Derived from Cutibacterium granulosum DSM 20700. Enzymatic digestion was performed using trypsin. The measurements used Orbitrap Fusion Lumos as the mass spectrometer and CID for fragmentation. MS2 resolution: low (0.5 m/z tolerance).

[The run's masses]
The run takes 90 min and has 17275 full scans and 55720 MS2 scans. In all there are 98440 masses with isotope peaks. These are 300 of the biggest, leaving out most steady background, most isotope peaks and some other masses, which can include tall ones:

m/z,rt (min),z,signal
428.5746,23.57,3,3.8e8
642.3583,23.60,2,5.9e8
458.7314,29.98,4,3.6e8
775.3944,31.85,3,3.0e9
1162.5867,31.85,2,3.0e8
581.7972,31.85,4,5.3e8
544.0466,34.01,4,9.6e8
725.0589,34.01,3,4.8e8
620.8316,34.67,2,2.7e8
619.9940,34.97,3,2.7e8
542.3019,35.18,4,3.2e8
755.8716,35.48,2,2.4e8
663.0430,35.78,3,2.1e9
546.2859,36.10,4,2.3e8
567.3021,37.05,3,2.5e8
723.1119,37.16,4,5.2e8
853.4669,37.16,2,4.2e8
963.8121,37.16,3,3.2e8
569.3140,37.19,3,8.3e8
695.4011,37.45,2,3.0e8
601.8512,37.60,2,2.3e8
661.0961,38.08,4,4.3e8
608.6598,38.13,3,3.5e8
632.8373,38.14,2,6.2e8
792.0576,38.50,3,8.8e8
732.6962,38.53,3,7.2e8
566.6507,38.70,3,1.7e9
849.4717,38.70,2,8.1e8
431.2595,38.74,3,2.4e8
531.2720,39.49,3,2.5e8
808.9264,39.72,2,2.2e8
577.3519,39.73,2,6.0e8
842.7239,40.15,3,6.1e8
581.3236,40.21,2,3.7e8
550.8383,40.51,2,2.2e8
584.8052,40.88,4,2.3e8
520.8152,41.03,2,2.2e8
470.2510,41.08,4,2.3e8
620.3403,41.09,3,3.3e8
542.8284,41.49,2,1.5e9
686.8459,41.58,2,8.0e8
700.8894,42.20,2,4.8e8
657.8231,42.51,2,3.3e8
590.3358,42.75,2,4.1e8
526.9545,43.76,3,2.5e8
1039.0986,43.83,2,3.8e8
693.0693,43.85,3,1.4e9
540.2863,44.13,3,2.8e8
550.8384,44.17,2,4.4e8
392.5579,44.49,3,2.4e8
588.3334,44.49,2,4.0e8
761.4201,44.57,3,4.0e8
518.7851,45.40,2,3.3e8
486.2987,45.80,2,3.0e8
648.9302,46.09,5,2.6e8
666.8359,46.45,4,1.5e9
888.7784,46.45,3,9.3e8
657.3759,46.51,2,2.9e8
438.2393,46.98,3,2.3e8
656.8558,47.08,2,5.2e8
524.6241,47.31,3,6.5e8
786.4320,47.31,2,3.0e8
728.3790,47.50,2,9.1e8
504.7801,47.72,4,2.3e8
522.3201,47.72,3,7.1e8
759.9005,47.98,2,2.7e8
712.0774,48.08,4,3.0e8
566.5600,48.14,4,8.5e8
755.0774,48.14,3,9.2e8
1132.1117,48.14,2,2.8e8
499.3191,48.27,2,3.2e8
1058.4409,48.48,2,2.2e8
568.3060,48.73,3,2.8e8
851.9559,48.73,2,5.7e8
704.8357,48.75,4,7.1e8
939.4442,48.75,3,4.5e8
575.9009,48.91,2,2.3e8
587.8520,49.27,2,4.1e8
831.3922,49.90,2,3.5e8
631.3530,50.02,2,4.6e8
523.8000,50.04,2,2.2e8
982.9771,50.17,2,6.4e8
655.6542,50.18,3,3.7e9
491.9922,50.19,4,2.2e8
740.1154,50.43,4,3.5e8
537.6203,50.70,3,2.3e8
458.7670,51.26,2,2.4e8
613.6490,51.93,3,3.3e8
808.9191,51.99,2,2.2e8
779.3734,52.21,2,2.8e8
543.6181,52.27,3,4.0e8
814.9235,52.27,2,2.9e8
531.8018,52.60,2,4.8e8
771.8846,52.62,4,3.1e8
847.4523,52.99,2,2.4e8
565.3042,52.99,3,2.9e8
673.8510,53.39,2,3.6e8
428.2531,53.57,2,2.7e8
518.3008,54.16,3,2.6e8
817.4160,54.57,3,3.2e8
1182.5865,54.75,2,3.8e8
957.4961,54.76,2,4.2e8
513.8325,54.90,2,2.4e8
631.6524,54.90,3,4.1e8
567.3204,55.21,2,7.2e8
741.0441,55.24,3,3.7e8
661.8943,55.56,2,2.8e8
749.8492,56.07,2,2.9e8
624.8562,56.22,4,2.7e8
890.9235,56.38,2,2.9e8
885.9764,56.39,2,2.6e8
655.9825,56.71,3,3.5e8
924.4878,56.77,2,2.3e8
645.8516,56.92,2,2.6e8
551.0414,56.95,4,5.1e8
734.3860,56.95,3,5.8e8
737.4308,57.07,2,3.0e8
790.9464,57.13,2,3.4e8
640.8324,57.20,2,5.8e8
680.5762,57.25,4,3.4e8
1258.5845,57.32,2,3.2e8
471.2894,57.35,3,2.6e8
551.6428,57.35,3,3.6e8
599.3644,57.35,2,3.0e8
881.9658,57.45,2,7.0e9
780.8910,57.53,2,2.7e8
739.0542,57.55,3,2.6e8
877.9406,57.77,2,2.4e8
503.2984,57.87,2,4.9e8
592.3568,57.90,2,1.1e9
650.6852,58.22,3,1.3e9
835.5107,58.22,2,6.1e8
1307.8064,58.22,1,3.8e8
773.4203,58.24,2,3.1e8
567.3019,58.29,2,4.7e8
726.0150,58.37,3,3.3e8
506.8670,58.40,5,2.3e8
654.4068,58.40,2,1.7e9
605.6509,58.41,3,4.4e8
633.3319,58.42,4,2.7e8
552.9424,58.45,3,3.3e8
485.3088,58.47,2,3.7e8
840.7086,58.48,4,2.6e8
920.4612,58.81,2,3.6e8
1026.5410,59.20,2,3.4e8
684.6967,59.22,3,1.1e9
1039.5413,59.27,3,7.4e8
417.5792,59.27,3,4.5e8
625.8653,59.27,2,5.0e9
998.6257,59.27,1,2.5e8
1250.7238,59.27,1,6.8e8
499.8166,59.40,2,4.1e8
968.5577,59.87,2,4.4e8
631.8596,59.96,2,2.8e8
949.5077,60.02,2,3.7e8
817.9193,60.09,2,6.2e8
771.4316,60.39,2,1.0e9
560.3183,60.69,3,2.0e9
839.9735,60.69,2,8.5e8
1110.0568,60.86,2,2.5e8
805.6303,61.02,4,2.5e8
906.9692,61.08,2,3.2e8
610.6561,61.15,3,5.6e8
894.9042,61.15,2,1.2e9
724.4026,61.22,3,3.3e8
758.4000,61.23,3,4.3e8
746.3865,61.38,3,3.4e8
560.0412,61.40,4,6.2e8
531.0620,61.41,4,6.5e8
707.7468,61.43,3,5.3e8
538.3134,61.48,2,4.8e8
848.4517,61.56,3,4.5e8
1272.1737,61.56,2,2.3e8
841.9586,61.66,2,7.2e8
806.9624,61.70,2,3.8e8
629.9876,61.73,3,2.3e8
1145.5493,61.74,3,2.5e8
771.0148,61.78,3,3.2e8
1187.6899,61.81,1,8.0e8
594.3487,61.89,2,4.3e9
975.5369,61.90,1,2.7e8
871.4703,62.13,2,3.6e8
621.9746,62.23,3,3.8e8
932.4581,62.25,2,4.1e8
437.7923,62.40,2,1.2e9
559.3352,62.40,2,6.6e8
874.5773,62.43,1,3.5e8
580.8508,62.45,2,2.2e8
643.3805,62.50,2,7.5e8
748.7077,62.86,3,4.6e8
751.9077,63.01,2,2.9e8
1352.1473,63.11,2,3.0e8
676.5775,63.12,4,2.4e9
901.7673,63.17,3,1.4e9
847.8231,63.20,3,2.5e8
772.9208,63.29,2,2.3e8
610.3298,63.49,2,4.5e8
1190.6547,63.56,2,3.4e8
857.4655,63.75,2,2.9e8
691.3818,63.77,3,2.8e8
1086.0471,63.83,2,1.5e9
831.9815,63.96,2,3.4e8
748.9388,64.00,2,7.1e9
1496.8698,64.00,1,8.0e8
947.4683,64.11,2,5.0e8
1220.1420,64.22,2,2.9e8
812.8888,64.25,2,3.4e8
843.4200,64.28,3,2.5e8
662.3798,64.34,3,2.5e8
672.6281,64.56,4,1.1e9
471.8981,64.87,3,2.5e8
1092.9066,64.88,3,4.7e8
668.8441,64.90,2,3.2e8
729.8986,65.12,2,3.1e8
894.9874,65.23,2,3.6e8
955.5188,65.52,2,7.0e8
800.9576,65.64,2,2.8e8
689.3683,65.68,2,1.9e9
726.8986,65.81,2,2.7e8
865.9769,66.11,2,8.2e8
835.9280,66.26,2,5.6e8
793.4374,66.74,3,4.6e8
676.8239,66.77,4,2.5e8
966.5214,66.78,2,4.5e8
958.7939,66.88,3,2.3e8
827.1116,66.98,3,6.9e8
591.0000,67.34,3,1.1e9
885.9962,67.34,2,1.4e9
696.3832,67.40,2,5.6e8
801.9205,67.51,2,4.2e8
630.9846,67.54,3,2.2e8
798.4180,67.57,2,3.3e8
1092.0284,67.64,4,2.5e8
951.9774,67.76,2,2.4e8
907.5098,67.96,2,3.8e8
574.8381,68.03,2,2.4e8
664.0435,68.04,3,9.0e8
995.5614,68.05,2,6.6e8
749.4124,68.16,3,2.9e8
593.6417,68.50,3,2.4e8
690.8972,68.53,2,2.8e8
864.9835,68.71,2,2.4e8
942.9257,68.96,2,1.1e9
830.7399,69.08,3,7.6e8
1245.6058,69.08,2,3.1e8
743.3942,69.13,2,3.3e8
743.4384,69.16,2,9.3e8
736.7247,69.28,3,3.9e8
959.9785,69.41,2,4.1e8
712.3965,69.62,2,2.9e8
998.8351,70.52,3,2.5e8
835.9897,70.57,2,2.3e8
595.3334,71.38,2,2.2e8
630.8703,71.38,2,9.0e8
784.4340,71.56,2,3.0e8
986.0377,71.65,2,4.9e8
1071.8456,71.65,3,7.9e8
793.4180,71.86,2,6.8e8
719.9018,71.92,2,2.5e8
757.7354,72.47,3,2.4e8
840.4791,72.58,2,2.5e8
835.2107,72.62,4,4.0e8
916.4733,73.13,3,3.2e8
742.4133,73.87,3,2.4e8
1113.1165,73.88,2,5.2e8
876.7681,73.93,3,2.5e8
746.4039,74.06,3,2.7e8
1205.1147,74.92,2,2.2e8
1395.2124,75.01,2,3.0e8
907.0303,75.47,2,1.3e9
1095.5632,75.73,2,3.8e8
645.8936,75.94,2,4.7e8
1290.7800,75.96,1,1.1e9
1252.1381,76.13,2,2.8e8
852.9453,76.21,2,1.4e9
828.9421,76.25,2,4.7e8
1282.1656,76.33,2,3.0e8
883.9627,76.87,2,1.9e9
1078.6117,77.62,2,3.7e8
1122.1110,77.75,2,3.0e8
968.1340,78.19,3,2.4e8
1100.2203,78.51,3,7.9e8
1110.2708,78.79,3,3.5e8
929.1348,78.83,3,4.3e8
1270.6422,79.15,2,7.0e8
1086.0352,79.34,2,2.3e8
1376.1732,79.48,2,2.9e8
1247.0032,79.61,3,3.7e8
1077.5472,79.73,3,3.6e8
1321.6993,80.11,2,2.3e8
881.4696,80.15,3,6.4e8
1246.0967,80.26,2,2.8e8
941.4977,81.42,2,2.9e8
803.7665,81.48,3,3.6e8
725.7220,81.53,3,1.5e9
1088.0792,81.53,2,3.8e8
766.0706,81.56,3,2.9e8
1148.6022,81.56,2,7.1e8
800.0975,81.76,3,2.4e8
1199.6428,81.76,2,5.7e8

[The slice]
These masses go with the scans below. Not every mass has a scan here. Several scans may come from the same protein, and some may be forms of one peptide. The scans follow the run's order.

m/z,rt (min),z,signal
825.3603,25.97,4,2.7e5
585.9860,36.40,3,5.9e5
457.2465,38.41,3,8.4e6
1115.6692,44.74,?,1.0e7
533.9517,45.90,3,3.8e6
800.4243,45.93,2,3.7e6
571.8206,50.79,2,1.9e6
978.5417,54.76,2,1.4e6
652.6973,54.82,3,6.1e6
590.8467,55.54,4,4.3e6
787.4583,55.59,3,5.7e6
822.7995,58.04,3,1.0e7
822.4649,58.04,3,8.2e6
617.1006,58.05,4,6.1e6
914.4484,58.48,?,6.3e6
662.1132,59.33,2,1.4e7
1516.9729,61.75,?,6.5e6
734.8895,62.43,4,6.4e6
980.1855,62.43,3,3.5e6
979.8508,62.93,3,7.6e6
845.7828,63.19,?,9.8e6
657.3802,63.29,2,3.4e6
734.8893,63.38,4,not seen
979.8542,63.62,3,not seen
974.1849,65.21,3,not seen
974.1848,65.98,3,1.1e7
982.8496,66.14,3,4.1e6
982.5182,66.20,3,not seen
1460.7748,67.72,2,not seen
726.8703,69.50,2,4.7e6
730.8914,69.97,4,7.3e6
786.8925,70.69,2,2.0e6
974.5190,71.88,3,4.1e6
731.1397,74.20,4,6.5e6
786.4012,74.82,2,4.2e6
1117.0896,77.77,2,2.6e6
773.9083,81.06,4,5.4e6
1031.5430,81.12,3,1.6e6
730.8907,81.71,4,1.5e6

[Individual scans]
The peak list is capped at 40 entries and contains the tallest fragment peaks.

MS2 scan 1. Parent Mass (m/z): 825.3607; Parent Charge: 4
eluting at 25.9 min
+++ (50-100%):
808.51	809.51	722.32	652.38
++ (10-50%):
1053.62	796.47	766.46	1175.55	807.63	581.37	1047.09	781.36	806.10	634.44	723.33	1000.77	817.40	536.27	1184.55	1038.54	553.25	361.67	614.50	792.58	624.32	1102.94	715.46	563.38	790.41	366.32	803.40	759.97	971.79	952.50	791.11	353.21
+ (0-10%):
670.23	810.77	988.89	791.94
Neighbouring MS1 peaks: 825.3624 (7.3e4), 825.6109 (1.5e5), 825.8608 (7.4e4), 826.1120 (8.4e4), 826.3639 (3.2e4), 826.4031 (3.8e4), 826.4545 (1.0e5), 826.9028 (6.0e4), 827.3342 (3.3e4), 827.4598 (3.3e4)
First choice: AAASSTQADGHVSPDDVATDGHAGTAGEPGPEHGE, probability 60%; anything else, probability 40%
Interpreted peaks: 361.67 (y7²⁺), 670.23 (b8-H2O), 722.32 (y7), 723.33 (y7 M+1), 796.47 (b17-H2O²⁺), 803.40 (b9), 952.50 (y20²⁺)

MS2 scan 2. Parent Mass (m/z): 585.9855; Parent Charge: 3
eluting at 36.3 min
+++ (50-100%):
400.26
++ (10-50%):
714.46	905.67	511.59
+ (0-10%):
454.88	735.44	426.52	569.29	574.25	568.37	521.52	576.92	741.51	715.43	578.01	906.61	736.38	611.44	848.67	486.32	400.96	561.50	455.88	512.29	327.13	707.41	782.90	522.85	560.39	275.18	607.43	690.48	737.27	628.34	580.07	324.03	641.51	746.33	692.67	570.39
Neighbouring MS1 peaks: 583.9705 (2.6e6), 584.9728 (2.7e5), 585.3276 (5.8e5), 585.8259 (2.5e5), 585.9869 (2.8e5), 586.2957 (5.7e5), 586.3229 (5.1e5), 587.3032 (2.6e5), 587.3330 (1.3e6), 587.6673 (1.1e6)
First choice: RSLEVEHGLFIAEGAK, probability 90%
Interpreted peaks: 275.18 (y3), 454.88 (b8²⁺), 486.32 (b4), 511.59 (b9²⁺), 568.37 (b5-NH3), 641.51 (b11²⁺), 714.46 (b6), 715.43 (b6 M+1), 735.44 (y7), 736.38 (y7 M+1), 741.51 (b13²⁺), 848.67 (y8), 905.67 (y9), 906.61 (y9 M+1)

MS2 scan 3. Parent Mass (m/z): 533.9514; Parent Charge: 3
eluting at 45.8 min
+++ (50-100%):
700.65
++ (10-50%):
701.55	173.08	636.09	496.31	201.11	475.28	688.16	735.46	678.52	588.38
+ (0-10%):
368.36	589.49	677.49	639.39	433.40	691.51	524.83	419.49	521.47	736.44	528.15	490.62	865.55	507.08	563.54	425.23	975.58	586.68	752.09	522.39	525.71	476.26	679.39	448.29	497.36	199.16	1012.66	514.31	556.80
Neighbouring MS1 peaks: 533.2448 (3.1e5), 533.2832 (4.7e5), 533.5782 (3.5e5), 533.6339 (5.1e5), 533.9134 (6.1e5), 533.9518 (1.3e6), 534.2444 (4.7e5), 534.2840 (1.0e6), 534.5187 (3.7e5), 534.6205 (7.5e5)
Relative to scan 2, the neutral mass is about 156.10 Da lighter. Recurring here: scan 2's y7. Shifted by that mass, divided by the ion's charge: scan 2's b9²⁺ to 433.40 (b8²⁺ here), b11²⁺ to 563.54 (b10²⁺ here).
First choice: SLEVEHGLFIAEGAK, probability 99%
Interpreted peaks: 173.08 (a2), 201.11 (b2), 368.36 (y7²⁺), 433.40 (b8²⁺), 475.28 (y5), 476.26 (y5 M+1), 507.08 (b9²⁺), 563.54 (b10²⁺), 588.38 (y6), 636.09 (y12²⁺), 691.51 (y13-H2O²⁺), 700.65 (y13²⁺), 735.46 (y7), 736.44 (y7 M+1), 865.55 (b8), 1012.66 (b9)

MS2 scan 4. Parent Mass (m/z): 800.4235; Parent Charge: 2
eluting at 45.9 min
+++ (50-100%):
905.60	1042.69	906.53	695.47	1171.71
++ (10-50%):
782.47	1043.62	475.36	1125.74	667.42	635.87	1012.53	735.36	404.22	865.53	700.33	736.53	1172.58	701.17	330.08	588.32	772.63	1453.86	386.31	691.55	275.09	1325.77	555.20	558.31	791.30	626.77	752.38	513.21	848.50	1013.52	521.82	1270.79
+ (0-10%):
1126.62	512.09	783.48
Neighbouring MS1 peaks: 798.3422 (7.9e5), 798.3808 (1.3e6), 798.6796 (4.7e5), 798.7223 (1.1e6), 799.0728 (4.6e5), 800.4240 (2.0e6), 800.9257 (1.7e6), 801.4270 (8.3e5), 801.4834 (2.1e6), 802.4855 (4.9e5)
Same neutral mass as scan 3, at another charge and at about the same time. Recurring here: that scan's b8, b9, y5, y6 and y12²⁺.
First choice: SLEVEHGLFIAEGAK, probability 99%
Interpreted peaks: 386.31 (y4-H2O), 404.22 (y4), 475.36 (y5), 521.82 (y10²⁺), 558.31 (b5), 588.32 (y6), 635.87 (y12²⁺), 667.42 (a6), 691.55 (y13-H2O²⁺), 695.47 (b6), 735.36 (y7 or b7-NH3), 752.38 (b7), 791.30 (precursor-H2O²⁺), 848.50 (y8), 865.53 (b8), 905.60 (y9), 906.53 (y9 M+1), 1012.53 (b9), 1013.52 (b9 M+1), 1042.69 (y10), 1043.62 (y10 M+1), 1125.74 (b10), 1126.62 (b10 M+1), 1171.71 (y11), 1172.58 (y11 M+1), 1270.79 (y12), 1325.77 (b12), 1453.86 (b14)

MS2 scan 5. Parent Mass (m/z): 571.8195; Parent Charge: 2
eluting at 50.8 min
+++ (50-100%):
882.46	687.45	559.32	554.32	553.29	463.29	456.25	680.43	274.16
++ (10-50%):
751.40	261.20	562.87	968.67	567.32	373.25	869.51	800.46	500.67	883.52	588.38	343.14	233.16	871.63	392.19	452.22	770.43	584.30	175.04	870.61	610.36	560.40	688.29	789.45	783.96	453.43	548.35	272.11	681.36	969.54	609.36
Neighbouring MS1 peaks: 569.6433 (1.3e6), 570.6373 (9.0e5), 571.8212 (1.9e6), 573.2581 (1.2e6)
First choice: AAEALQWVVR, probability 99%
Interpreted peaks: 175.04 (y1), 272.11 (b3), 274.16 (y2), 343.14 (b4), 373.25 (y3), 456.25 (b5), 559.32 (y4), 560.40 (y4 M+1), 562.87 (precursor-H2O²⁺), 567.32 (b6-NH3), 584.30 (b6), 687.45 (y5), 688.29 (y5 M+1), 770.43 (b7), 800.46 (y6), 869.51 (b8), 870.61 (b8 M+1), 871.63 (y7), 968.67 (b9), 969.54 (b9 M+1)

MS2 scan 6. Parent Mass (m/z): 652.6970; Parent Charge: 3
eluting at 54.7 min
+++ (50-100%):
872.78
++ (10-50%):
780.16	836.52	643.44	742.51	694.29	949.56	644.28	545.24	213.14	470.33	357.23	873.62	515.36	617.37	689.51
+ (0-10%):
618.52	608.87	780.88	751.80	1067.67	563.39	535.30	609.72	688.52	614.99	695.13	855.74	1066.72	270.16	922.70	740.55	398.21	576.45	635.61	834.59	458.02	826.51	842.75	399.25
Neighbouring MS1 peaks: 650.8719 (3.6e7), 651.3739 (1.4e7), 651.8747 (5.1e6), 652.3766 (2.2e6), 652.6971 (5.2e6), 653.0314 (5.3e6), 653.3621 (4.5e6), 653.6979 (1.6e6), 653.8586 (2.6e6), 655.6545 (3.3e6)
First choice: LVGQGDGLFLPMGASKPIR, probability 90%
Interpreted peaks: 213.14 (b2), 357.23 (y10³⁺), 398.21 (b4), 535.30 (y10²⁺), 563.39 (y16³⁺), 608.87 (y11²⁺), 643.44 (b13²⁺), 694.29 (y13²⁺), 740.55 (b8), 742.51 (y14-H2O²⁺), 751.80 (y14²⁺), 780.16 (y15²⁺), 872.78 (y17²⁺)

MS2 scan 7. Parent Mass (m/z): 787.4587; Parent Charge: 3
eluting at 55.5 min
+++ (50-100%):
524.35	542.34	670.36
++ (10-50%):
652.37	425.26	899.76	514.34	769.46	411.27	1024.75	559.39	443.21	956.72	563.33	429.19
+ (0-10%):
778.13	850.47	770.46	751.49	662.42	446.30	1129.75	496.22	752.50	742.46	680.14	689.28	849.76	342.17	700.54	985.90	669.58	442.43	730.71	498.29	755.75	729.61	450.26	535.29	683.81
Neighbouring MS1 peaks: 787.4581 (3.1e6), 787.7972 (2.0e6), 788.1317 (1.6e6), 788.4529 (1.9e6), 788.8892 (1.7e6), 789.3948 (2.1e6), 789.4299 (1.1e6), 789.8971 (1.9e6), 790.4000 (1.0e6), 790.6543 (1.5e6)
First choice: AAGIHLVLATQRPSTDVVTGLIK, probability 90%
Interpreted peaks: 411.27 (b12³⁺), 450.26 (b5), 514.34 (y5-NH3), 563.33 (b6), 662.42 (b7), 729.61 (y7), 850.47 (y16²⁺), 899.76 (y17²⁺), 1024.75 (y19²⁺), 1129.75 (y11)

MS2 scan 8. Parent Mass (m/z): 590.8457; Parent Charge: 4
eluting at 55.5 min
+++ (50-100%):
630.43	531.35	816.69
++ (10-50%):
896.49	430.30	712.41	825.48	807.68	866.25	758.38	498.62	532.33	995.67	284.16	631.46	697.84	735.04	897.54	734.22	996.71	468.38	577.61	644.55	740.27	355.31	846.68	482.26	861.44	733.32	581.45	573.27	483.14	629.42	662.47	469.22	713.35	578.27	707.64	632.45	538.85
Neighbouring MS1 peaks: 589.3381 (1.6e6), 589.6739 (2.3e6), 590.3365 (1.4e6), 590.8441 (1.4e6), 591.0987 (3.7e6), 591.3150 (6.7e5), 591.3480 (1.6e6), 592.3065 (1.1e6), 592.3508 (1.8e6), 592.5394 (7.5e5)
First choice: AAGIHLVLATQRPSTDVVTGLIK, probability 90%
Interpreted peaks: 355.31 (y3-H2O), 430.30 (y4), 531.35 (y5), 532.33 (y5 M+1), 630.43 (y6), 631.46 (y6 M+1), 644.55 (b19³⁺ or b7-H2O), 662.47 (b7), 707.64 (y13²⁺), 740.27 (y21³⁺), 758.38 (y14²⁺), 807.68 (b16-H2O²⁺), 816.69 (b16²⁺), 846.68 (b9), 866.25 (b17²⁺)

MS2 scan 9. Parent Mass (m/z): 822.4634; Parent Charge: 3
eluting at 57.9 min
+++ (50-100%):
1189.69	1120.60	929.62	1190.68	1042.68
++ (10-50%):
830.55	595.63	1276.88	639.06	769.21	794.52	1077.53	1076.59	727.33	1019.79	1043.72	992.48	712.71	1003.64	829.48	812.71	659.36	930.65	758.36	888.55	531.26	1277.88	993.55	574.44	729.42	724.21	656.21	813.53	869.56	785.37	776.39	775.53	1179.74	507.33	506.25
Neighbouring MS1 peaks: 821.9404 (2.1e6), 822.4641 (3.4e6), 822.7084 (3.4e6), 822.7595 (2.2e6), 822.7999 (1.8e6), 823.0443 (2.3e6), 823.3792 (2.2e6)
First choice: RVELTQYEGIPHLVTPIITSAK, probability 90%
Interpreted peaks: 595.63 (b10²⁺), 639.06 (y12²⁺), 712.71 (b12²⁺), 724.21 (y14²⁺), 727.33 (b6), 729.42 (y7), 769.21 (b13²⁺), 830.55 (y8), 929.62 (y9), 930.65 (y9 M+1), 1042.68 (y10), 1043.72 (y10 M+1), 1076.59 (b9), 1179.74 (y11), 1189.69 (b10), 1190.68 (b10 M+1), 1276.88 (y12), 1277.88 (y12 M+1)

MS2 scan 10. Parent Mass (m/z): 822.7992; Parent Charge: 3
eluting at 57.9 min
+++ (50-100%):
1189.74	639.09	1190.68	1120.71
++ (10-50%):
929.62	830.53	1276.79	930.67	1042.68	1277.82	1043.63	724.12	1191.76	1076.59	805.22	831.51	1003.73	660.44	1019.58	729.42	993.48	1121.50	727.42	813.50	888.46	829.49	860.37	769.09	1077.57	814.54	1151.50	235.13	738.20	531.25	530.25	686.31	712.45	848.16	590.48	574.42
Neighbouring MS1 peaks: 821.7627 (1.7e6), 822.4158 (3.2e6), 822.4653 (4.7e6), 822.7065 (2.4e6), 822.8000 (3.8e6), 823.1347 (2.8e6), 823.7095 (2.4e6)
First choice: RVELTQYEGIPHLVTPIITSAK picked at isotope +1, probability 90%
Interpreted peaks: 590.48 (y11²⁺), 639.09 (y12²⁺), 712.45 (b12²⁺ or y7-NH3), 724.12 (y14²⁺), 727.42 (b6), 729.42 (y7), 769.09 (b13²⁺), 813.50 (y8-NH3), 830.53 (y8), 831.51 (y8 M+1), 929.62 (y9), 930.67 (y9 M+1), 1019.58 (b8), 1042.68 (y10), 1043.63 (y10 M+1), 1076.59 (b9), 1077.57 (b9 M+1), 1189.74 (b10), 1190.68 (b10 M+1), 1276.79 (y12), 1277.82 (y12 M+1)

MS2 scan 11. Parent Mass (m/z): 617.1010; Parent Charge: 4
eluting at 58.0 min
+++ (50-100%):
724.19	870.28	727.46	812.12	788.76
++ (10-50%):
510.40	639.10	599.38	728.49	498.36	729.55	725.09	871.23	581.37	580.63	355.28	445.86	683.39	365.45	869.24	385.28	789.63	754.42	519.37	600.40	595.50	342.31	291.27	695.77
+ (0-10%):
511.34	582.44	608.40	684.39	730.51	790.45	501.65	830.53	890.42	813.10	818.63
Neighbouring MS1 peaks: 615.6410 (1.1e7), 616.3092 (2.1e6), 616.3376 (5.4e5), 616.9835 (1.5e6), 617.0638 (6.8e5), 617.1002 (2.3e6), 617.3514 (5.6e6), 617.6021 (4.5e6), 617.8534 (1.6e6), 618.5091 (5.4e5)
Same neutral mass as scan 9, in a different charge state and at about the same time. The peaks in common include that scan's b6, b10²⁺, y7, y8, y12²⁺ and y14²⁺.
First choice: RVELTQYEGIPHLVTPIITSAK, probability 99%
Interpreted peaks: 365.45 (y7²⁺), 385.28 (b3), 445.86 (b7²⁺), 498.36 (b4), 510.40 (b8²⁺), 519.37 (y5), 581.37 (b5-H2O or y11-H2O²⁺), 595.50 (b10²⁺), 599.38 (b5), 600.40 (b5 M+1), 639.10 (y12²⁺), 695.77 (y13²⁺), 724.19 (y14²⁺), 727.46 (b6), 728.49 (b6 M+1), 729.55 (y7), 730.51 (y7 M+1), 788.76 (y15²⁺), 818.63 (b14²⁺), 830.53 (y8), 869.24 (b15²⁺), 870.28 (y16²⁺), 890.42 (b7)

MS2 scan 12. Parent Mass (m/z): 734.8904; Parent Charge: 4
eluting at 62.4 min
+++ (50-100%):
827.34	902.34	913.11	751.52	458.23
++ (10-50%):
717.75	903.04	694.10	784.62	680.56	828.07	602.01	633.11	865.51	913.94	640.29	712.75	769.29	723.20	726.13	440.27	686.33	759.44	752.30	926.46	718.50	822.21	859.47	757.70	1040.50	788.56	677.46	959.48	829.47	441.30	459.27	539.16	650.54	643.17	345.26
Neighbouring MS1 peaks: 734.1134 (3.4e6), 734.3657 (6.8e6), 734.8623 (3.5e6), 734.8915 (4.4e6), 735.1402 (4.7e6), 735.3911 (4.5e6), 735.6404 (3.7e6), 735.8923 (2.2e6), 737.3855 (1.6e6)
First choice: LSSGIEVTAYIPGIGHNLQEHSM[+15.9949]VLVR, probability 90%
Interpreted peaks: 345.26 (b4), 440.27 (b5-H2O), 458.23 (b5), 459.27 (b5 M+1), 602.01 (y16³⁺), 633.11 (y5), 686.33 (b7), 717.75 (y19³⁺), 759.44 (a8 or y13-H2O²⁺), 769.29 (b8-H2O), 827.34 (y22³⁺), 902.34 (y16²⁺), 913.11 (y25³⁺), 1040.50 (b20²⁺ or y18²⁺)

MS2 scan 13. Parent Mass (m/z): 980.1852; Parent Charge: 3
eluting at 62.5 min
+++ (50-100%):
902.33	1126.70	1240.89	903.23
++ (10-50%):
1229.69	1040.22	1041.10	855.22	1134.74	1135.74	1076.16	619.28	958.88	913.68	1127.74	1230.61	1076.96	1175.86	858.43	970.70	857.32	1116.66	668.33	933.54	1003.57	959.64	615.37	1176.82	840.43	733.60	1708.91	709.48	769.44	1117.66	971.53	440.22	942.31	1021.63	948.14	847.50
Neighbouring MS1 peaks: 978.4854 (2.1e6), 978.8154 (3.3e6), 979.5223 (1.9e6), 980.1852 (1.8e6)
First choice: LSSGIEVTAYIPGIGHN[+0.9840]LQEHSM[+15.9949]VLVR picked at isotope +1, probability 65%; LSSGIEVTAYIPGIGHNLQ[+0.9840]EHSM[+15.9949]VLVR picked at isotope +1, probability 25%
Interpreted peaks for the leading candidate: 440.22 (b5-H2O), 615.37 (y5-H2O), 668.33 (b7-H2O), 840.43 (b9-H2O or y7-NH3), 857.32 (y7), 858.43 (b9), 902.33 (y16²⁺), 942.31 (y26³⁺), 958.88 (y17²⁺), 1003.57 (b10-H2O), 1021.63 (b10), 1076.16 (y19²⁺), 1116.66 (b11-H2O), 1117.66 (b11-H2O M+1), 1126.70 (y20²⁺), 1134.74 (b11), 1175.86 (y21²⁺), 1240.89 (y22²⁺)

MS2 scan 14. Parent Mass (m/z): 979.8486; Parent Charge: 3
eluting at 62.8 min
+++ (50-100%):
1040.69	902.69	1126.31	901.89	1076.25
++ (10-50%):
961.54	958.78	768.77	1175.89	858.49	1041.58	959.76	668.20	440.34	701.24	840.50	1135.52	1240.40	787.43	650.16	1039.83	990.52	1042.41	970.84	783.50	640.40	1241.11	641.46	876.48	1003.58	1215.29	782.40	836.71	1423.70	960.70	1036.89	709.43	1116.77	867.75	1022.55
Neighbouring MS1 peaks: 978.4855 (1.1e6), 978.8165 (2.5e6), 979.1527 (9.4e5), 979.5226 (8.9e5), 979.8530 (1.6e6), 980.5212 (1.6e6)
First choice: LSSGIEVTAYIPGIGHN[+0.9840]LQEHSM[+15.9949]VLVR, probability 40%; LSSGIEVTAYIPGIGHNLQ[+0.9840]EHSM[+15.9949]VLVR, probability 20%; LSSGIEVTAYIPGIGHNLQEHSM[+15.9949]VLVR picked at isotope +1, probability 10%; anything else, probability 30%
Interpreted peaks for the leading candidate: 440.34 (b5-H2O), 701.24 (b14²⁺), 768.77 (y13²⁺), 787.43 (b8), 840.50 (b9-H2O or y7-NH3), 858.49 (b9), 902.69 (y16²⁺), 958.78 (y17²⁺), 1003.58 (b10-H2O), 1040.69 (y18²⁺), 1076.25 (y19²⁺), 1126.31 (y20²⁺), 1175.89 (y21²⁺), 1241.11 (y22²⁺)

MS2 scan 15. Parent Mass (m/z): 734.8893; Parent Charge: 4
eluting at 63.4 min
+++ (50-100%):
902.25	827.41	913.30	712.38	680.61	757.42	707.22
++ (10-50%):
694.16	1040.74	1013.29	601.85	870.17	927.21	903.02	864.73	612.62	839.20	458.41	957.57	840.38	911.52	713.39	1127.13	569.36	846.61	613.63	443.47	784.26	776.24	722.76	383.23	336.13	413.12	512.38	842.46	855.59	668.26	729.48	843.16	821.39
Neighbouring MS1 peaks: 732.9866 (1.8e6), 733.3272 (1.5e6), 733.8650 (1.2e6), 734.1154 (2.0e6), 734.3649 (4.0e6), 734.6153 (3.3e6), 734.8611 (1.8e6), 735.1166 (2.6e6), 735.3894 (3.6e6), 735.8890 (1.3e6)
The same precursor as scan 12. Shared peaks include that scan's b5, y16²⁺, y16³⁺ and y22³⁺.
First choice: LSSGIEVTAYIPGIGHNLQEHSM[+15.9949]VLVR, probability 90%
Interpreted peaks: 458.41 (b5), 569.36 (b6-H2O or y15³⁺), 601.85 (y16³⁺), 668.26 (b7-H2O), 784.26 (y21³⁺), 827.41 (y22³⁺), 846.61 (b17-H2O²⁺), 855.59 (b17²⁺), 902.25 (y16²⁺), 1040.74 (b20²⁺)

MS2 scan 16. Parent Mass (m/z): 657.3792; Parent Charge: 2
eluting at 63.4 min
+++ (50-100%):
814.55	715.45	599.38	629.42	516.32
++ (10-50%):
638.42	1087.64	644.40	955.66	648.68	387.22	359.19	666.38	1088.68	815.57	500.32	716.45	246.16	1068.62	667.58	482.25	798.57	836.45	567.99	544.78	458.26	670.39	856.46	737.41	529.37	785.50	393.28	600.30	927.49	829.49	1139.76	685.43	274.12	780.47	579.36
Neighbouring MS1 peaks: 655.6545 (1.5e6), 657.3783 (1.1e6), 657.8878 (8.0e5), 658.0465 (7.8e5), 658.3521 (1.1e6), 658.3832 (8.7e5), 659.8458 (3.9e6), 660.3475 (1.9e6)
First choice: AIDSLVADAVLAR, probability 99%
Interpreted peaks: 246.16 (y2), 359.19 (y3), 387.22 (b4), 458.26 (y4), 482.25 (b5-H2O), 500.32 (b5), 529.37 (y5), 599.38 (b6), 600.30 (b6 M+1), 644.40 (y6), 648.68 (precursor-H2O²⁺), 670.39 (b7), 715.45 (y7), 716.45 (y7 M+1), 785.50 (b8), 814.55 (y8), 815.57 (y8 M+1), 856.46 (b9), 927.49 (y9 or a10), 955.66 (b10), 1068.62 (b11), 1139.76 (b12)

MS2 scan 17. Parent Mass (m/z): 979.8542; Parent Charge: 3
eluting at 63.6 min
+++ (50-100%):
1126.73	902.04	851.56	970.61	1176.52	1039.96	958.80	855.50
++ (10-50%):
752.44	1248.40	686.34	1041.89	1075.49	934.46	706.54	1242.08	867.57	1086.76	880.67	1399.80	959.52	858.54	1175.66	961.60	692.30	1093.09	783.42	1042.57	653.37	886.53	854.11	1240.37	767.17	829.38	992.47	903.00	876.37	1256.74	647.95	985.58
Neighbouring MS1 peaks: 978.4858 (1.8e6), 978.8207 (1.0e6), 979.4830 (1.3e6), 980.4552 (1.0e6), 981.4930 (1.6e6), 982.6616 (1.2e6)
First choice: LSSGIEVTAYIPGIGHNLQEHSM[+15.9949]VLVR picked at isotope +1, probability 85%; anything else, probability 15%
Interpreted peaks: 686.34 (b7), 692.30 (b14-H2O²⁺), 855.50 (b17²⁺), 858.54 (b9), 902.04 (y16²⁺), 958.80 (y17²⁺), 1039.96 (y18²⁺), 1075.49 (y19²⁺), 1175.66 (y21²⁺), 1240.37 (y22²⁺)

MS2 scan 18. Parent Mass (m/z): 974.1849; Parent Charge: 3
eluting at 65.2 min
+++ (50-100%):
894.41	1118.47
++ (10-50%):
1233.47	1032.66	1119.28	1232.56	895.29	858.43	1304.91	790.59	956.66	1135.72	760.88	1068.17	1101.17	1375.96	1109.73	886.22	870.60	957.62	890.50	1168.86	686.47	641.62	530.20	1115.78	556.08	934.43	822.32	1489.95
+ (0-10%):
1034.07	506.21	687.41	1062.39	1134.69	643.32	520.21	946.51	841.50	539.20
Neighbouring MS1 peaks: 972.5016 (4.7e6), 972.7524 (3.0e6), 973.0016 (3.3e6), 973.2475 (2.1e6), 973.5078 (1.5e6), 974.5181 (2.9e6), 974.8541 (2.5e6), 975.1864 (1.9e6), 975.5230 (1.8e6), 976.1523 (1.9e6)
First choice: LSSGIEVTAYIPGIGHNLQEHSMVLVR, probability 60%; anything else, probability 40%
Interpreted peaks: 686.47 (b7), 760.88 (y13²⁺), 841.50 (y7), 858.43 (b9), 894.41 (y16²⁺), 1118.47 (y20²⁺), 1134.69 (b11), 1232.56 (y22²⁺)

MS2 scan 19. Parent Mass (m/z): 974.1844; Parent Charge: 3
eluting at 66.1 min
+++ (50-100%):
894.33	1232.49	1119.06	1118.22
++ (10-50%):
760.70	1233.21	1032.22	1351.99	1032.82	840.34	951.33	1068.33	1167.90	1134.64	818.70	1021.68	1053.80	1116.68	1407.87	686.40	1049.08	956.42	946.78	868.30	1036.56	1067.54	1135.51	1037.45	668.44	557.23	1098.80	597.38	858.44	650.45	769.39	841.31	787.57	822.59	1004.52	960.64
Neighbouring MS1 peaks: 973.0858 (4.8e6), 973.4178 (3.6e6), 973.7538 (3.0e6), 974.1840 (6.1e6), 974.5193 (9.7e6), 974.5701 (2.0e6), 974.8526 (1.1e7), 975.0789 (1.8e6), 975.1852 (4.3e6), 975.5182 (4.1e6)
First choice: LSSGIEVTAYIPGIGHNLQEHSMVLVR, probability 90%
Interpreted peaks: 668.44 (b7-H2O), 686.40 (b7), 760.70 (y13²⁺), 769.39 (b8-H2O), 787.57 (b8), 858.44 (b9), 894.33 (y16²⁺), 1021.68 (b10), 1032.22 (y18²⁺), 1067.54 (y19²⁺), 1098.80 (y9), 1116.68 (b11-H2O), 1118.22 (y20²⁺), 1134.64 (b11), 1135.51 (b11 M+1), 1167.90 (y21²⁺), 1232.49 (y22²⁺)

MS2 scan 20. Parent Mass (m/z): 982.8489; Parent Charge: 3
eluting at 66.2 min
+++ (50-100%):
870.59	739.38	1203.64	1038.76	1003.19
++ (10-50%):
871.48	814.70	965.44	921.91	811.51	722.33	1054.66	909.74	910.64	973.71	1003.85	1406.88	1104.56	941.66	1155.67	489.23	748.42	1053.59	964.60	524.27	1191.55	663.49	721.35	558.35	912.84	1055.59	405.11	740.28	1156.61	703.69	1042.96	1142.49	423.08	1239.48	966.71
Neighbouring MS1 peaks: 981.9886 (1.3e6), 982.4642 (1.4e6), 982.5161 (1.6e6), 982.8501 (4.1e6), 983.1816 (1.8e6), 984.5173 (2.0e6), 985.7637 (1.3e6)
First choice: VEQLADDVAYTLPSYDLLKPGSVPQAR picked at isotope +1, probability 55%; anything else, probability 45%
Interpreted peaks: 524.27 (b5-NH3), 722.33 (y13²⁺), 811.51 (y8), 814.70 (y15²⁺), 870.59 (b8), 871.48 (b8 M+1), 912.84 (y17-H2O²⁺), 921.91 (y17²⁺), 941.66 (b9), 1003.19 (y18²⁺), 1038.76 (y19²⁺), 1104.56 (b10)

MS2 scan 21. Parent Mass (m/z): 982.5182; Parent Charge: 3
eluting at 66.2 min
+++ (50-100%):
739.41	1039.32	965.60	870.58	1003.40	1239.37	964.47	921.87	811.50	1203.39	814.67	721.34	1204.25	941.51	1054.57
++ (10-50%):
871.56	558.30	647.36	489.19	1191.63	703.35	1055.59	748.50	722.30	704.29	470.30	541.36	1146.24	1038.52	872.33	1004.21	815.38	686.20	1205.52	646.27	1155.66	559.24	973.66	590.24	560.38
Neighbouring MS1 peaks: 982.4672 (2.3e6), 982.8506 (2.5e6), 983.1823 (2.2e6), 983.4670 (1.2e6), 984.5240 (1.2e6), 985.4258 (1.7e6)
First choice: VEQLADDVAYTLPSYDLLKPGSVPQAR, probability 90%
Interpreted peaks: 470.30 (b4), 541.36 (b5), 811.50 (y8), 814.67 (y15²⁺), 870.58 (b8), 871.56 (b8 M+1), 921.87 (y17²⁺), 941.51 (b9), 1003.40 (y18²⁺), 1038.52 (y19²⁺), 1203.39 (y22²⁺), 1205.52 (b11)

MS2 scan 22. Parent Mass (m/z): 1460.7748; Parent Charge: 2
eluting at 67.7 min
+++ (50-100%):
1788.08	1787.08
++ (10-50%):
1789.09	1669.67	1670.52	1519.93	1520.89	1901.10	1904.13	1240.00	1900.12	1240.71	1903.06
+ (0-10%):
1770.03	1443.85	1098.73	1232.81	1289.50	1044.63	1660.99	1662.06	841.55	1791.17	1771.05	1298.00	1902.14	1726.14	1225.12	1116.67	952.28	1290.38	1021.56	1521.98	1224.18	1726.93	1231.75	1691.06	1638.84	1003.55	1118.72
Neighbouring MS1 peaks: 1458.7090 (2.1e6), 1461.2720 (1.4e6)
First choice: LSSGIEVTAYIPGIGHNLQEHSMVLVR, probability 60%; anything else, probability 40%
Interpreted peaks: 841.55 (y7), 1003.55 (b10-H2O), 1021.56 (b10), 1098.73 (y9), 1116.67 (b11-H2O), 1231.75 (b12), 1519.93 (y13), 1520.89 (y13 M+1), 1770.03 (y16-NH3), 1771.05 (y16-NH3 M+1), 1787.08 (y16), 1788.08 (y16 M+1), 1900.12 (y17), 1901.10 (y17 M+1)

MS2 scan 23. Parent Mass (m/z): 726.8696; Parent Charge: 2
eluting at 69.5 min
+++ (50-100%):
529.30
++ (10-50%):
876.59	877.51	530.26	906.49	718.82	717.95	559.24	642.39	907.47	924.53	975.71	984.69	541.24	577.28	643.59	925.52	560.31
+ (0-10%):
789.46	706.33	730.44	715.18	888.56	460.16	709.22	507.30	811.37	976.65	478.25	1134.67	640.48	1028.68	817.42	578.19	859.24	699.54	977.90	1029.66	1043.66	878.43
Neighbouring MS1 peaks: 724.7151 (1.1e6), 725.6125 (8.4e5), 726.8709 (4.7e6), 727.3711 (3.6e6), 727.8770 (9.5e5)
First choice: TSMGTVFSLPWAR, probability 90%
Interpreted peaks: 460.16 (b5-H2O), 478.25 (b5), 529.30 (y4), 530.26 (y4 M+1), 559.24 (b6-H2O), 577.28 (b6), 578.19 (b6 M+1), 642.39 (y5), 706.33 (b7-H2O), 717.95 (precursor-H2O²⁺), 811.37 (b8), 876.59 (y7), 906.49 (b9-H2O), 907.47 (b9-H2O M+1), 924.53 (b9), 975.71 (y8), 976.65 (y8 M+1)

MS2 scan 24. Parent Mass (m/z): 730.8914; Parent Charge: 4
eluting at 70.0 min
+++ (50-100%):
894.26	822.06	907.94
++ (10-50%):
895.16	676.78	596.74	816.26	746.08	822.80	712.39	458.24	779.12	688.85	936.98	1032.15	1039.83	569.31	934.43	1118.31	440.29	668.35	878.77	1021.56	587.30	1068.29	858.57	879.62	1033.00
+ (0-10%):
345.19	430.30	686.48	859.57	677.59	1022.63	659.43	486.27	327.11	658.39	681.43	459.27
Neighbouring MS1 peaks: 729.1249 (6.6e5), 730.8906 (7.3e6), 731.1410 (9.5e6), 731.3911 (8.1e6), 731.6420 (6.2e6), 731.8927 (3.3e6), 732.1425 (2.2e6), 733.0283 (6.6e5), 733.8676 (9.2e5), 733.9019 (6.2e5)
The same neutral mass as scan 19, in a different charge state, but 4 min later. Recurring here: that scan's b9, b10, y16²⁺ and y20²⁺.
First choice: LSSGIEVTAYIPGIGHNLQEHSMVLVR, probability 90%
Interpreted peaks: 327.11 (b4-H2O), 345.19 (b4), 440.29 (b5-H2O), 458.24 (b5), 459.27 (b5 M+1), 486.27 (y4), 569.31 (b6-H2O), 587.30 (b6), 658.39 (a7), 668.35 (b7-H2O), 686.48 (b7 or y6-H2O), 712.39 (y19³⁺), 746.08 (y20³⁺), 779.12 (y21³⁺), 822.06 (y22³⁺), 858.57 (b9), 878.77 (y24³⁺), 894.26 (y16²⁺), 907.94 (y25³⁺), 1021.56 (b10), 1022.63 (b10 M+1), 1118.31 (y20²⁺)

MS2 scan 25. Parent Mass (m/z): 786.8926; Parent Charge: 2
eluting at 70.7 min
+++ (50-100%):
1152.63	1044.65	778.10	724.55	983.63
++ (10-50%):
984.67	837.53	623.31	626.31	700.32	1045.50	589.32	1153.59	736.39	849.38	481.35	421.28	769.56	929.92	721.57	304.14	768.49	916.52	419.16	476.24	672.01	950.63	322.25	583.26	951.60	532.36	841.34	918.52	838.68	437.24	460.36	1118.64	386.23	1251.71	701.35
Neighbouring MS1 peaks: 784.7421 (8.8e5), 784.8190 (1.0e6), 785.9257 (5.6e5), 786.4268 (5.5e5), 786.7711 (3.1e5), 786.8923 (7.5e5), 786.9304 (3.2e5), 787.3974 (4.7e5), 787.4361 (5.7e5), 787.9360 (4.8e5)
First choice: SSFVN[+0.9840]SLITSVMMR, probability 95%
Interpreted peaks: 304.14 (b3-H2O), 322.25 (b3), 419.16 (y3-H2O or y7²⁺), 421.28 (b4), 437.24 (y3), 623.31 (y5 or b6), 626.31 (y11²⁺), 700.32 (y12²⁺), 724.55 (y6), 736.39 (b7), 778.10 (precursor-H2O²⁺), 837.53 (y7), 838.68 (y7 M+1), 849.38 (b8), 950.63 (y8 or b9), 1118.64 (b11-H2O), 1152.63 (y10), 1153.59 (y10 M+1), 1251.71 (y11)

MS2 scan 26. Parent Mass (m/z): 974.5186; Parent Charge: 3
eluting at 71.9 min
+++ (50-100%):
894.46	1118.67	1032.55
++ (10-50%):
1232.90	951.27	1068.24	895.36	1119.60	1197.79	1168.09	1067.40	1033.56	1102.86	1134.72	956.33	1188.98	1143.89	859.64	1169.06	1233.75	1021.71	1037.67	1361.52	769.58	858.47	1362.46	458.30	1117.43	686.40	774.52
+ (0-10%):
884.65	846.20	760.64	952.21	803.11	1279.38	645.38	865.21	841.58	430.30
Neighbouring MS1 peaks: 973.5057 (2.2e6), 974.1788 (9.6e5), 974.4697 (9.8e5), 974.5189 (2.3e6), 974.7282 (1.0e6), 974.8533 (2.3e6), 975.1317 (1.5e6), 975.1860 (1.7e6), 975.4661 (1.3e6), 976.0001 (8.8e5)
Relative to scan 24, this peptide measures about 1.00 Da heavier. Shared peaks include that scan's b5, b9, b10, y16²⁺ and y20²⁺.
First choice: LSSGIEVTAYIPGIGHN[+0.9840]LQEHSMVLVR, probability 50%; LSSGIEVTAYIPGIGHNLQ[+0.9840]EHSMVLVR, probability 30%; anything else, probability 20%
Interpreted peaks for the leading candidate: 458.30 (b5), 686.40 (b7), 841.58 (y7), 846.20 (y15²⁺), 858.47 (b9), 894.46 (y16²⁺), 951.27 (y17²⁺), 1021.71 (b10), 1032.55 (y18²⁺), 1068.24 (y19²⁺), 1118.67 (y20²⁺), 1134.72 (b11), 1168.09 (y21²⁺), 1232.90 (y22²⁺), 1361.52 (y25²⁺)

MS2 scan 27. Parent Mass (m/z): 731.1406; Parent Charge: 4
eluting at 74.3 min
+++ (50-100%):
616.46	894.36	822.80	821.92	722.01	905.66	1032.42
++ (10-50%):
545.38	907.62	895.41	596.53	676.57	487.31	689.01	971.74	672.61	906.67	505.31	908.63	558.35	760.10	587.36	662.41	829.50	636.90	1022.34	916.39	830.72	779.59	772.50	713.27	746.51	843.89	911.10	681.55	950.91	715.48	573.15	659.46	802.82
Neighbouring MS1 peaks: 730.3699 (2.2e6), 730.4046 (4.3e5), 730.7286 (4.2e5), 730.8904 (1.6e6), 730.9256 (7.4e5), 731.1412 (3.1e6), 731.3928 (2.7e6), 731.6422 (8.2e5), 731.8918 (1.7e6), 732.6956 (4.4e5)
First choice: LSSGIEVTAYIPGIGHN[+0.9840]LQEHSMVLVR, probability 20%; LSSGIEVTAYIPGIGHNLQ[+0.9840]EHSMVLVR, probability 10%; LSSGIEVTAYIPGIGHNLQEHSMVLVR picked at isotope +1, probability 5%; anything else, probability 65%
Interpreted peaks for the leading candidate: 545.38 (y14³⁺), 587.36 (b6), 689.01 (y18³⁺), 894.36 (y16²⁺), 950.91 (y17²⁺)

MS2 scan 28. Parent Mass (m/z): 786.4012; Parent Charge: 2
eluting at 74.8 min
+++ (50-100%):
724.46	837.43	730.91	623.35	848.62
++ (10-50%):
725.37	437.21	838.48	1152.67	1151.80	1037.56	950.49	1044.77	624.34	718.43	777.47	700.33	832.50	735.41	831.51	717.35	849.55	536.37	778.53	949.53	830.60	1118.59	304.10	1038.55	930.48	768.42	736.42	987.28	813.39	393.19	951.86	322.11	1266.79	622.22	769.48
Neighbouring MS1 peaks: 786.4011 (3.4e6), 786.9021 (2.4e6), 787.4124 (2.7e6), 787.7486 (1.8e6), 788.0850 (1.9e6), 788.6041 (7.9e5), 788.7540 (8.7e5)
Compared with scan 25, this peptide measures about 0.98 Da lighter. The peaks in common include scan 25's b3, y3, y6 and y7.
First choice: SSFVNSLITSVMMR, probability 99%
Interpreted peaks: 304.10 (b3-H2O), 322.11 (b3), 393.19 (a4), 437.21 (y3), 536.37 (y4), 622.22 (b6), 623.35 (y5), 717.35 (b7-H2O), 718.43 (b7-NH3), 724.46 (y6), 725.37 (y6 M+1), 735.41 (b7), 777.47 (precursor-H2O²⁺), 831.51 (b8-NH3), 837.43 (y7), 838.48 (y7 M+1), 848.62 (b8), 849.55 (b8 M+1), 949.53 (b9), 950.49 (y8), 1037.56 (y9), 1038.55 (y9 M+1), 1118.59 (b11-NH3), 1151.80 (y10), 1266.79 (b12)

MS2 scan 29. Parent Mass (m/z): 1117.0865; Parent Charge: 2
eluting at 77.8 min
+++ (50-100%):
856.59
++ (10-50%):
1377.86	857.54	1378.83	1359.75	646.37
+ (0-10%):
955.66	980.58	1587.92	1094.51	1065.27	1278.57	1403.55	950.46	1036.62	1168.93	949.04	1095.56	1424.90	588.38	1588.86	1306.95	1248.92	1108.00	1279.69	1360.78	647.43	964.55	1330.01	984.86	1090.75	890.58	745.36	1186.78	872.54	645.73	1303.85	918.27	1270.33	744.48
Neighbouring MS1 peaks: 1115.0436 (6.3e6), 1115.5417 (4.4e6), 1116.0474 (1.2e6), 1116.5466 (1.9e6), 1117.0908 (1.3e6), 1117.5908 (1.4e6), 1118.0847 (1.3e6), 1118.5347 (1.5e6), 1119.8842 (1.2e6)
First choice: GFTVVAMALSDDAVPLPQFVR, probability 90%
Interpreted peaks: 646.37 (y5), 647.43 (y5 M+1), 856.59 (y7), 857.54 (y7 M+1), 872.54 (b9-H2O), 890.58 (b9), 955.66 (y8), 964.55 (y18²⁺), 1278.57 (b13), 1279.69 (b13 M+1), 1359.75 (b14-H2O), 1360.78 (b14-H2O M+1), 1377.86 (b14), 1378.83 (b14 M+1), 1587.92 (b16), 1588.86 (b16 M+1)

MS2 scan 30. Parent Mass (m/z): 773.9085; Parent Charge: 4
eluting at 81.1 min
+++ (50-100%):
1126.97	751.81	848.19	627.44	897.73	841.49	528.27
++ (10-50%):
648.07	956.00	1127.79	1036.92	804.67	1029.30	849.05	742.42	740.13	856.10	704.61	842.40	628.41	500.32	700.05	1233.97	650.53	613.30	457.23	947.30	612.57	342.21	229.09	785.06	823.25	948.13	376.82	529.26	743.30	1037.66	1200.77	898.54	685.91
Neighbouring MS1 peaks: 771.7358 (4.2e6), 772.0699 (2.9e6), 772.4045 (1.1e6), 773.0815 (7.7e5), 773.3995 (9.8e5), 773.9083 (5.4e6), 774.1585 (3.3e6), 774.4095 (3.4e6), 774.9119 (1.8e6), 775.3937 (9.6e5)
First choice: DILDAVDVPVYVVSEALAEQITGFHVHR, probability 99%
Interpreted peaks: 229.09 (b2), 342.21 (b3), 376.82 (y6²⁺), 457.23 (b4), 500.32 (a5), 528.27 (b5), 529.26 (b5 M+1), 612.57 (y10²⁺), 627.44 (b6), 628.41 (b6 M+1), 648.07 (y11²⁺), 650.53 (b12²⁺), 700.05 (b13²⁺), 704.61 (y12²⁺), 740.13 (y13²⁺), 742.42 (b7), 743.30 (b7 M+1), 751.81 (y20³⁺), 804.67 (y14²⁺), 841.49 (b8), 842.40 (b8 M+1), 848.19 (y15²⁺), 856.10 (y23³⁺), 897.73 (y16²⁺), 947.30 (y17²⁺), 956.00 (y26³⁺), 1037.66 (b10), 1126.97 (y20²⁺), 1200.77 (b11), 1233.97 (y22²⁺)

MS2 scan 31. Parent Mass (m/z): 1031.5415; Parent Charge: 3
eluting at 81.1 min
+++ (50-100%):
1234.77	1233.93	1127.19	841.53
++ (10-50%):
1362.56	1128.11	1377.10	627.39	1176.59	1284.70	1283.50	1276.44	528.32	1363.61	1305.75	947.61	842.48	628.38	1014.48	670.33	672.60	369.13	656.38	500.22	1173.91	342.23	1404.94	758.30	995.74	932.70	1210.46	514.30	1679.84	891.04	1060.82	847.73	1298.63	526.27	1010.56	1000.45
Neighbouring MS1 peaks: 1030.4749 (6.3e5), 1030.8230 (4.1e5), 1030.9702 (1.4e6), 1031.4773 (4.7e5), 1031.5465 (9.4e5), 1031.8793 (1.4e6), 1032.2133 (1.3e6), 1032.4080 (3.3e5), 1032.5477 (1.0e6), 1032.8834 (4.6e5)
The same neutral mass as scan 30, at another charge and at about the same time. Recurring here: scan 30's b3, b5, b6, b8, y15²⁺ and y22²⁺.
First choice: DILDAVDVPVYVVSEALAEQITGFHVHR, probability 60%; anything else, probability 40%
Interpreted peaks: 342.23 (b3), 500.22 (a5), 528.32 (b5), 627.39 (b6), 841.53 (b8), 842.48 (b8 M+1), 847.73 (y15²⁺), 891.04 (b17-H2O²⁺), 1000.45 (b19²⁺), 1176.59 (y21²⁺), 1233.93 (y22²⁺), 1283.50 (y23²⁺)

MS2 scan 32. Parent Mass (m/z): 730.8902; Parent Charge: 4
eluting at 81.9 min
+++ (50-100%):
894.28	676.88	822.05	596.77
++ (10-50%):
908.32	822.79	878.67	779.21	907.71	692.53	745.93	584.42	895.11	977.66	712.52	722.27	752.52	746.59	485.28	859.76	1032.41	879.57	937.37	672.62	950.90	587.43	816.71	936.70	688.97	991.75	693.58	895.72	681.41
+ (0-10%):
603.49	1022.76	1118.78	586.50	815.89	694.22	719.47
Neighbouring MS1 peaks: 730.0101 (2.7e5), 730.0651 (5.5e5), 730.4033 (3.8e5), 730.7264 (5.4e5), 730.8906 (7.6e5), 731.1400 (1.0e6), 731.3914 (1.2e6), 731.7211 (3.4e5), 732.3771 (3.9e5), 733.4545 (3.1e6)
Same precursor as scan 24, but 12 min later. The peaks in common include that scan's b6, y16²⁺, y20³⁺, y21³⁺, y22³⁺, y24³⁺ and y25³⁺.
First choice: LSSGIEVTAYIPGIGHNLQEHSMVLVR, probability 99%
Interpreted peaks: 587.43 (b6), 596.77 (y16³⁺), 692.53 (b14-H2O²⁺), 745.93 (y20³⁺), 779.21 (y21³⁺), 822.05 (y22³⁺), 859.76 (y23³⁺), 878.67 (y24³⁺), 894.28 (y16²⁺), 907.71 (y25³⁺), 936.70 (y26³⁺), 950.90 (y17²⁺)

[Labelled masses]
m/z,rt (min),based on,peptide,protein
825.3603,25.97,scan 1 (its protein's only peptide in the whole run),AAASSTQADGHVSPDDVATDGHAGTAGEPGPEHGE (uncertain),"Uncharacterized protein (A0A9X5LS81), if the peptide is right (rests on one peptide)"
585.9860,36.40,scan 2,RSLEVEHGLFIAEGAK,rRNA methyltransferase (A0A9X5R1B5)
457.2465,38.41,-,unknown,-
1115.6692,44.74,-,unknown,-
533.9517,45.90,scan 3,SLEVEHGLFIAEGAK,rRNA methyltransferase (A0A9X5R1B5)
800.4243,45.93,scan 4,SLEVEHGLFIAEGAK,rRNA methyltransferase (A0A9X5R1B5)
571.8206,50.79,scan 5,AAEALQWVVR,Cell division protein FtsK (A0A9X5LUQ5)
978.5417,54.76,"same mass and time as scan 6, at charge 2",LVGQGDGLFLPMGASKPIR,Cell division protein FtsK (A0A9X5LUQ5)
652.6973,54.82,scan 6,LVGQGDGLFLPMGASKPIR,Cell division protein FtsK (A0A9X5LUQ5)
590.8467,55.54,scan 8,AAGIHLVLATQRPSTDVVTGLIK,Cell division protein FtsK (A0A9X5LUQ5)
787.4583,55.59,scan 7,AAGIHLVLATQRPSTDVVTGLIK,Cell division protein FtsK (A0A9X5LUQ5)
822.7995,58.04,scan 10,RVELTQYEGIPHLVTPIITSAK picked at isotope +1,Cell division protein FtsK (A0A9X5LUQ5)
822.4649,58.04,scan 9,RVELTQYEGIPHLVTPIITSAK,Cell division protein FtsK (A0A9X5LUQ5)
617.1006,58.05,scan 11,RVELTQYEGIPHLVTPIITSAK,Cell division protein FtsK (A0A9X5LUQ5)
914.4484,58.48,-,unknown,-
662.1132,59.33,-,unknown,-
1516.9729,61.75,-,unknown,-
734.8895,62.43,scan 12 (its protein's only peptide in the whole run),LSSGIEVTAYIPGIGHNLQEHSM[+15.9949]VLVR,rpsL (rests on one peptide)
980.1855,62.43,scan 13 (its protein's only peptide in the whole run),LSSGIEVTAYIPGIGHN[+0.9840]LQEHSM[+15.9949]VLVR picked at isotope +1 (uncertain),rpsL (rests on one peptide)
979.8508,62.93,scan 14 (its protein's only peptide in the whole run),LSSGIEVTAYIPGIGHN[+0.9840]LQEHSM[+15.9949]VLVR (only a guess),"rpsL, if the peptide is right (rests on one peptide)"
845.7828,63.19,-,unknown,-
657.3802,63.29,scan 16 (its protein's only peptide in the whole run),AIDSLVADAVLAR,GntR family transcriptional regulator (U1EVR8) (rests on one peptide)
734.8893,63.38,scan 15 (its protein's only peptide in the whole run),LSSGIEVTAYIPGIGHNLQEHSM[+15.9949]VLVR,rpsL (rests on one peptide)
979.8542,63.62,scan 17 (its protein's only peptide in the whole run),LSSGIEVTAYIPGIGHNLQEHSM[+15.9949]VLVR picked at isotope +1,rpsL (rests on one peptide)
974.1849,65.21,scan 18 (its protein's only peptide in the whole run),LSSGIEVTAYIPGIGHNLQEHSMVLVR (uncertain),"rpsL, if the peptide is right (rests on one peptide)"
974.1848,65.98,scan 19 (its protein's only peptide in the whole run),LSSGIEVTAYIPGIGHNLQEHSMVLVR,rpsL (rests on one peptide)
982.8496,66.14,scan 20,VEQLADDVAYTLPSYDLLKPGSVPQAR picked at isotope +1 (uncertain),"Cell division protein FtsK (A0A9X5LUQ5), if the peptide is right"
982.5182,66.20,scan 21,VEQLADDVAYTLPSYDLLKPGSVPQAR,Cell division protein FtsK (A0A9X5LUQ5)
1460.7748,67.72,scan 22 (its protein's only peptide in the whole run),LSSGIEVTAYIPGIGHNLQEHSMVLVR (uncertain),"rpsL, if the peptide is right (rests on one peptide)"
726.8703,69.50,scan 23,TSMGTVFSLPWAR,rRNA methyltransferase (A0A9X5R1B5)
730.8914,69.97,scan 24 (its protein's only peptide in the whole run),LSSGIEVTAYIPGIGHNLQEHSMVLVR,rpsL (rests on one peptide)
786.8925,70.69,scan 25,SSFVN[+0.9840]SLITSVMMR,Cell division protein FtsK (A0A9X5LUQ5)
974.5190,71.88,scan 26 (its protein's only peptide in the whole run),LSSGIEVTAYIPGIGHN[+0.9840]LQEHSMVLVR (site uncertain),rpsL (rests on one peptide)
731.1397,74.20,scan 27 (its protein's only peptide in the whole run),LSSGIEVTAYIPGIGHN[+0.9840]LQEHSMVLVR (only a guess),"rpsL, if the peptide is right (rests on one peptide)"
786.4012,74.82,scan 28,SSFVNSLITSVMMR,Cell division protein FtsK (A0A9X5LUQ5)
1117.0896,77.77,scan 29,GFTVVAMALSDDAVPLPQFVR,rRNA methyltransferase (A0A9X5R1B5)
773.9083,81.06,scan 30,DILDAVDVPVYVVSEALAEQITGFHVHR,rRNA methyltransferase (A0A9X5R1B5)
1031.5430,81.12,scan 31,DILDAVDVPVYVVSEALAEQITGFHVHR (uncertain),"rRNA methyltransferase (A0A9X5R1B5), if the peptide is right"
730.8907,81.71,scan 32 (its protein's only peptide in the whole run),LSSGIEVTAYIPGIGHNLQEHSMVLVR,rpsL (rests on one peptide)

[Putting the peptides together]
- Scans 2, 3, 4, 23, 29 and 30: 5 peptides of rRNA methyltransferase (L860_05300, A0A9X5R1B5). These scans cover residues 28-43, 70-97, 164-176 and 191-211 of its 271 residues. Scan 31 may belong here too.
- Scans 5, 6, 7, 8, 9, 10, 11, 21, 25 and 28: 6 peptides of Cell division protein FtsK (L860_03490, A0A9X5LUQ5). These scans cover residues 361-387, 528-541, 556-577, 579-588, 664-686 and 715-733 of its 852 residues. Scan 20 may belong here too.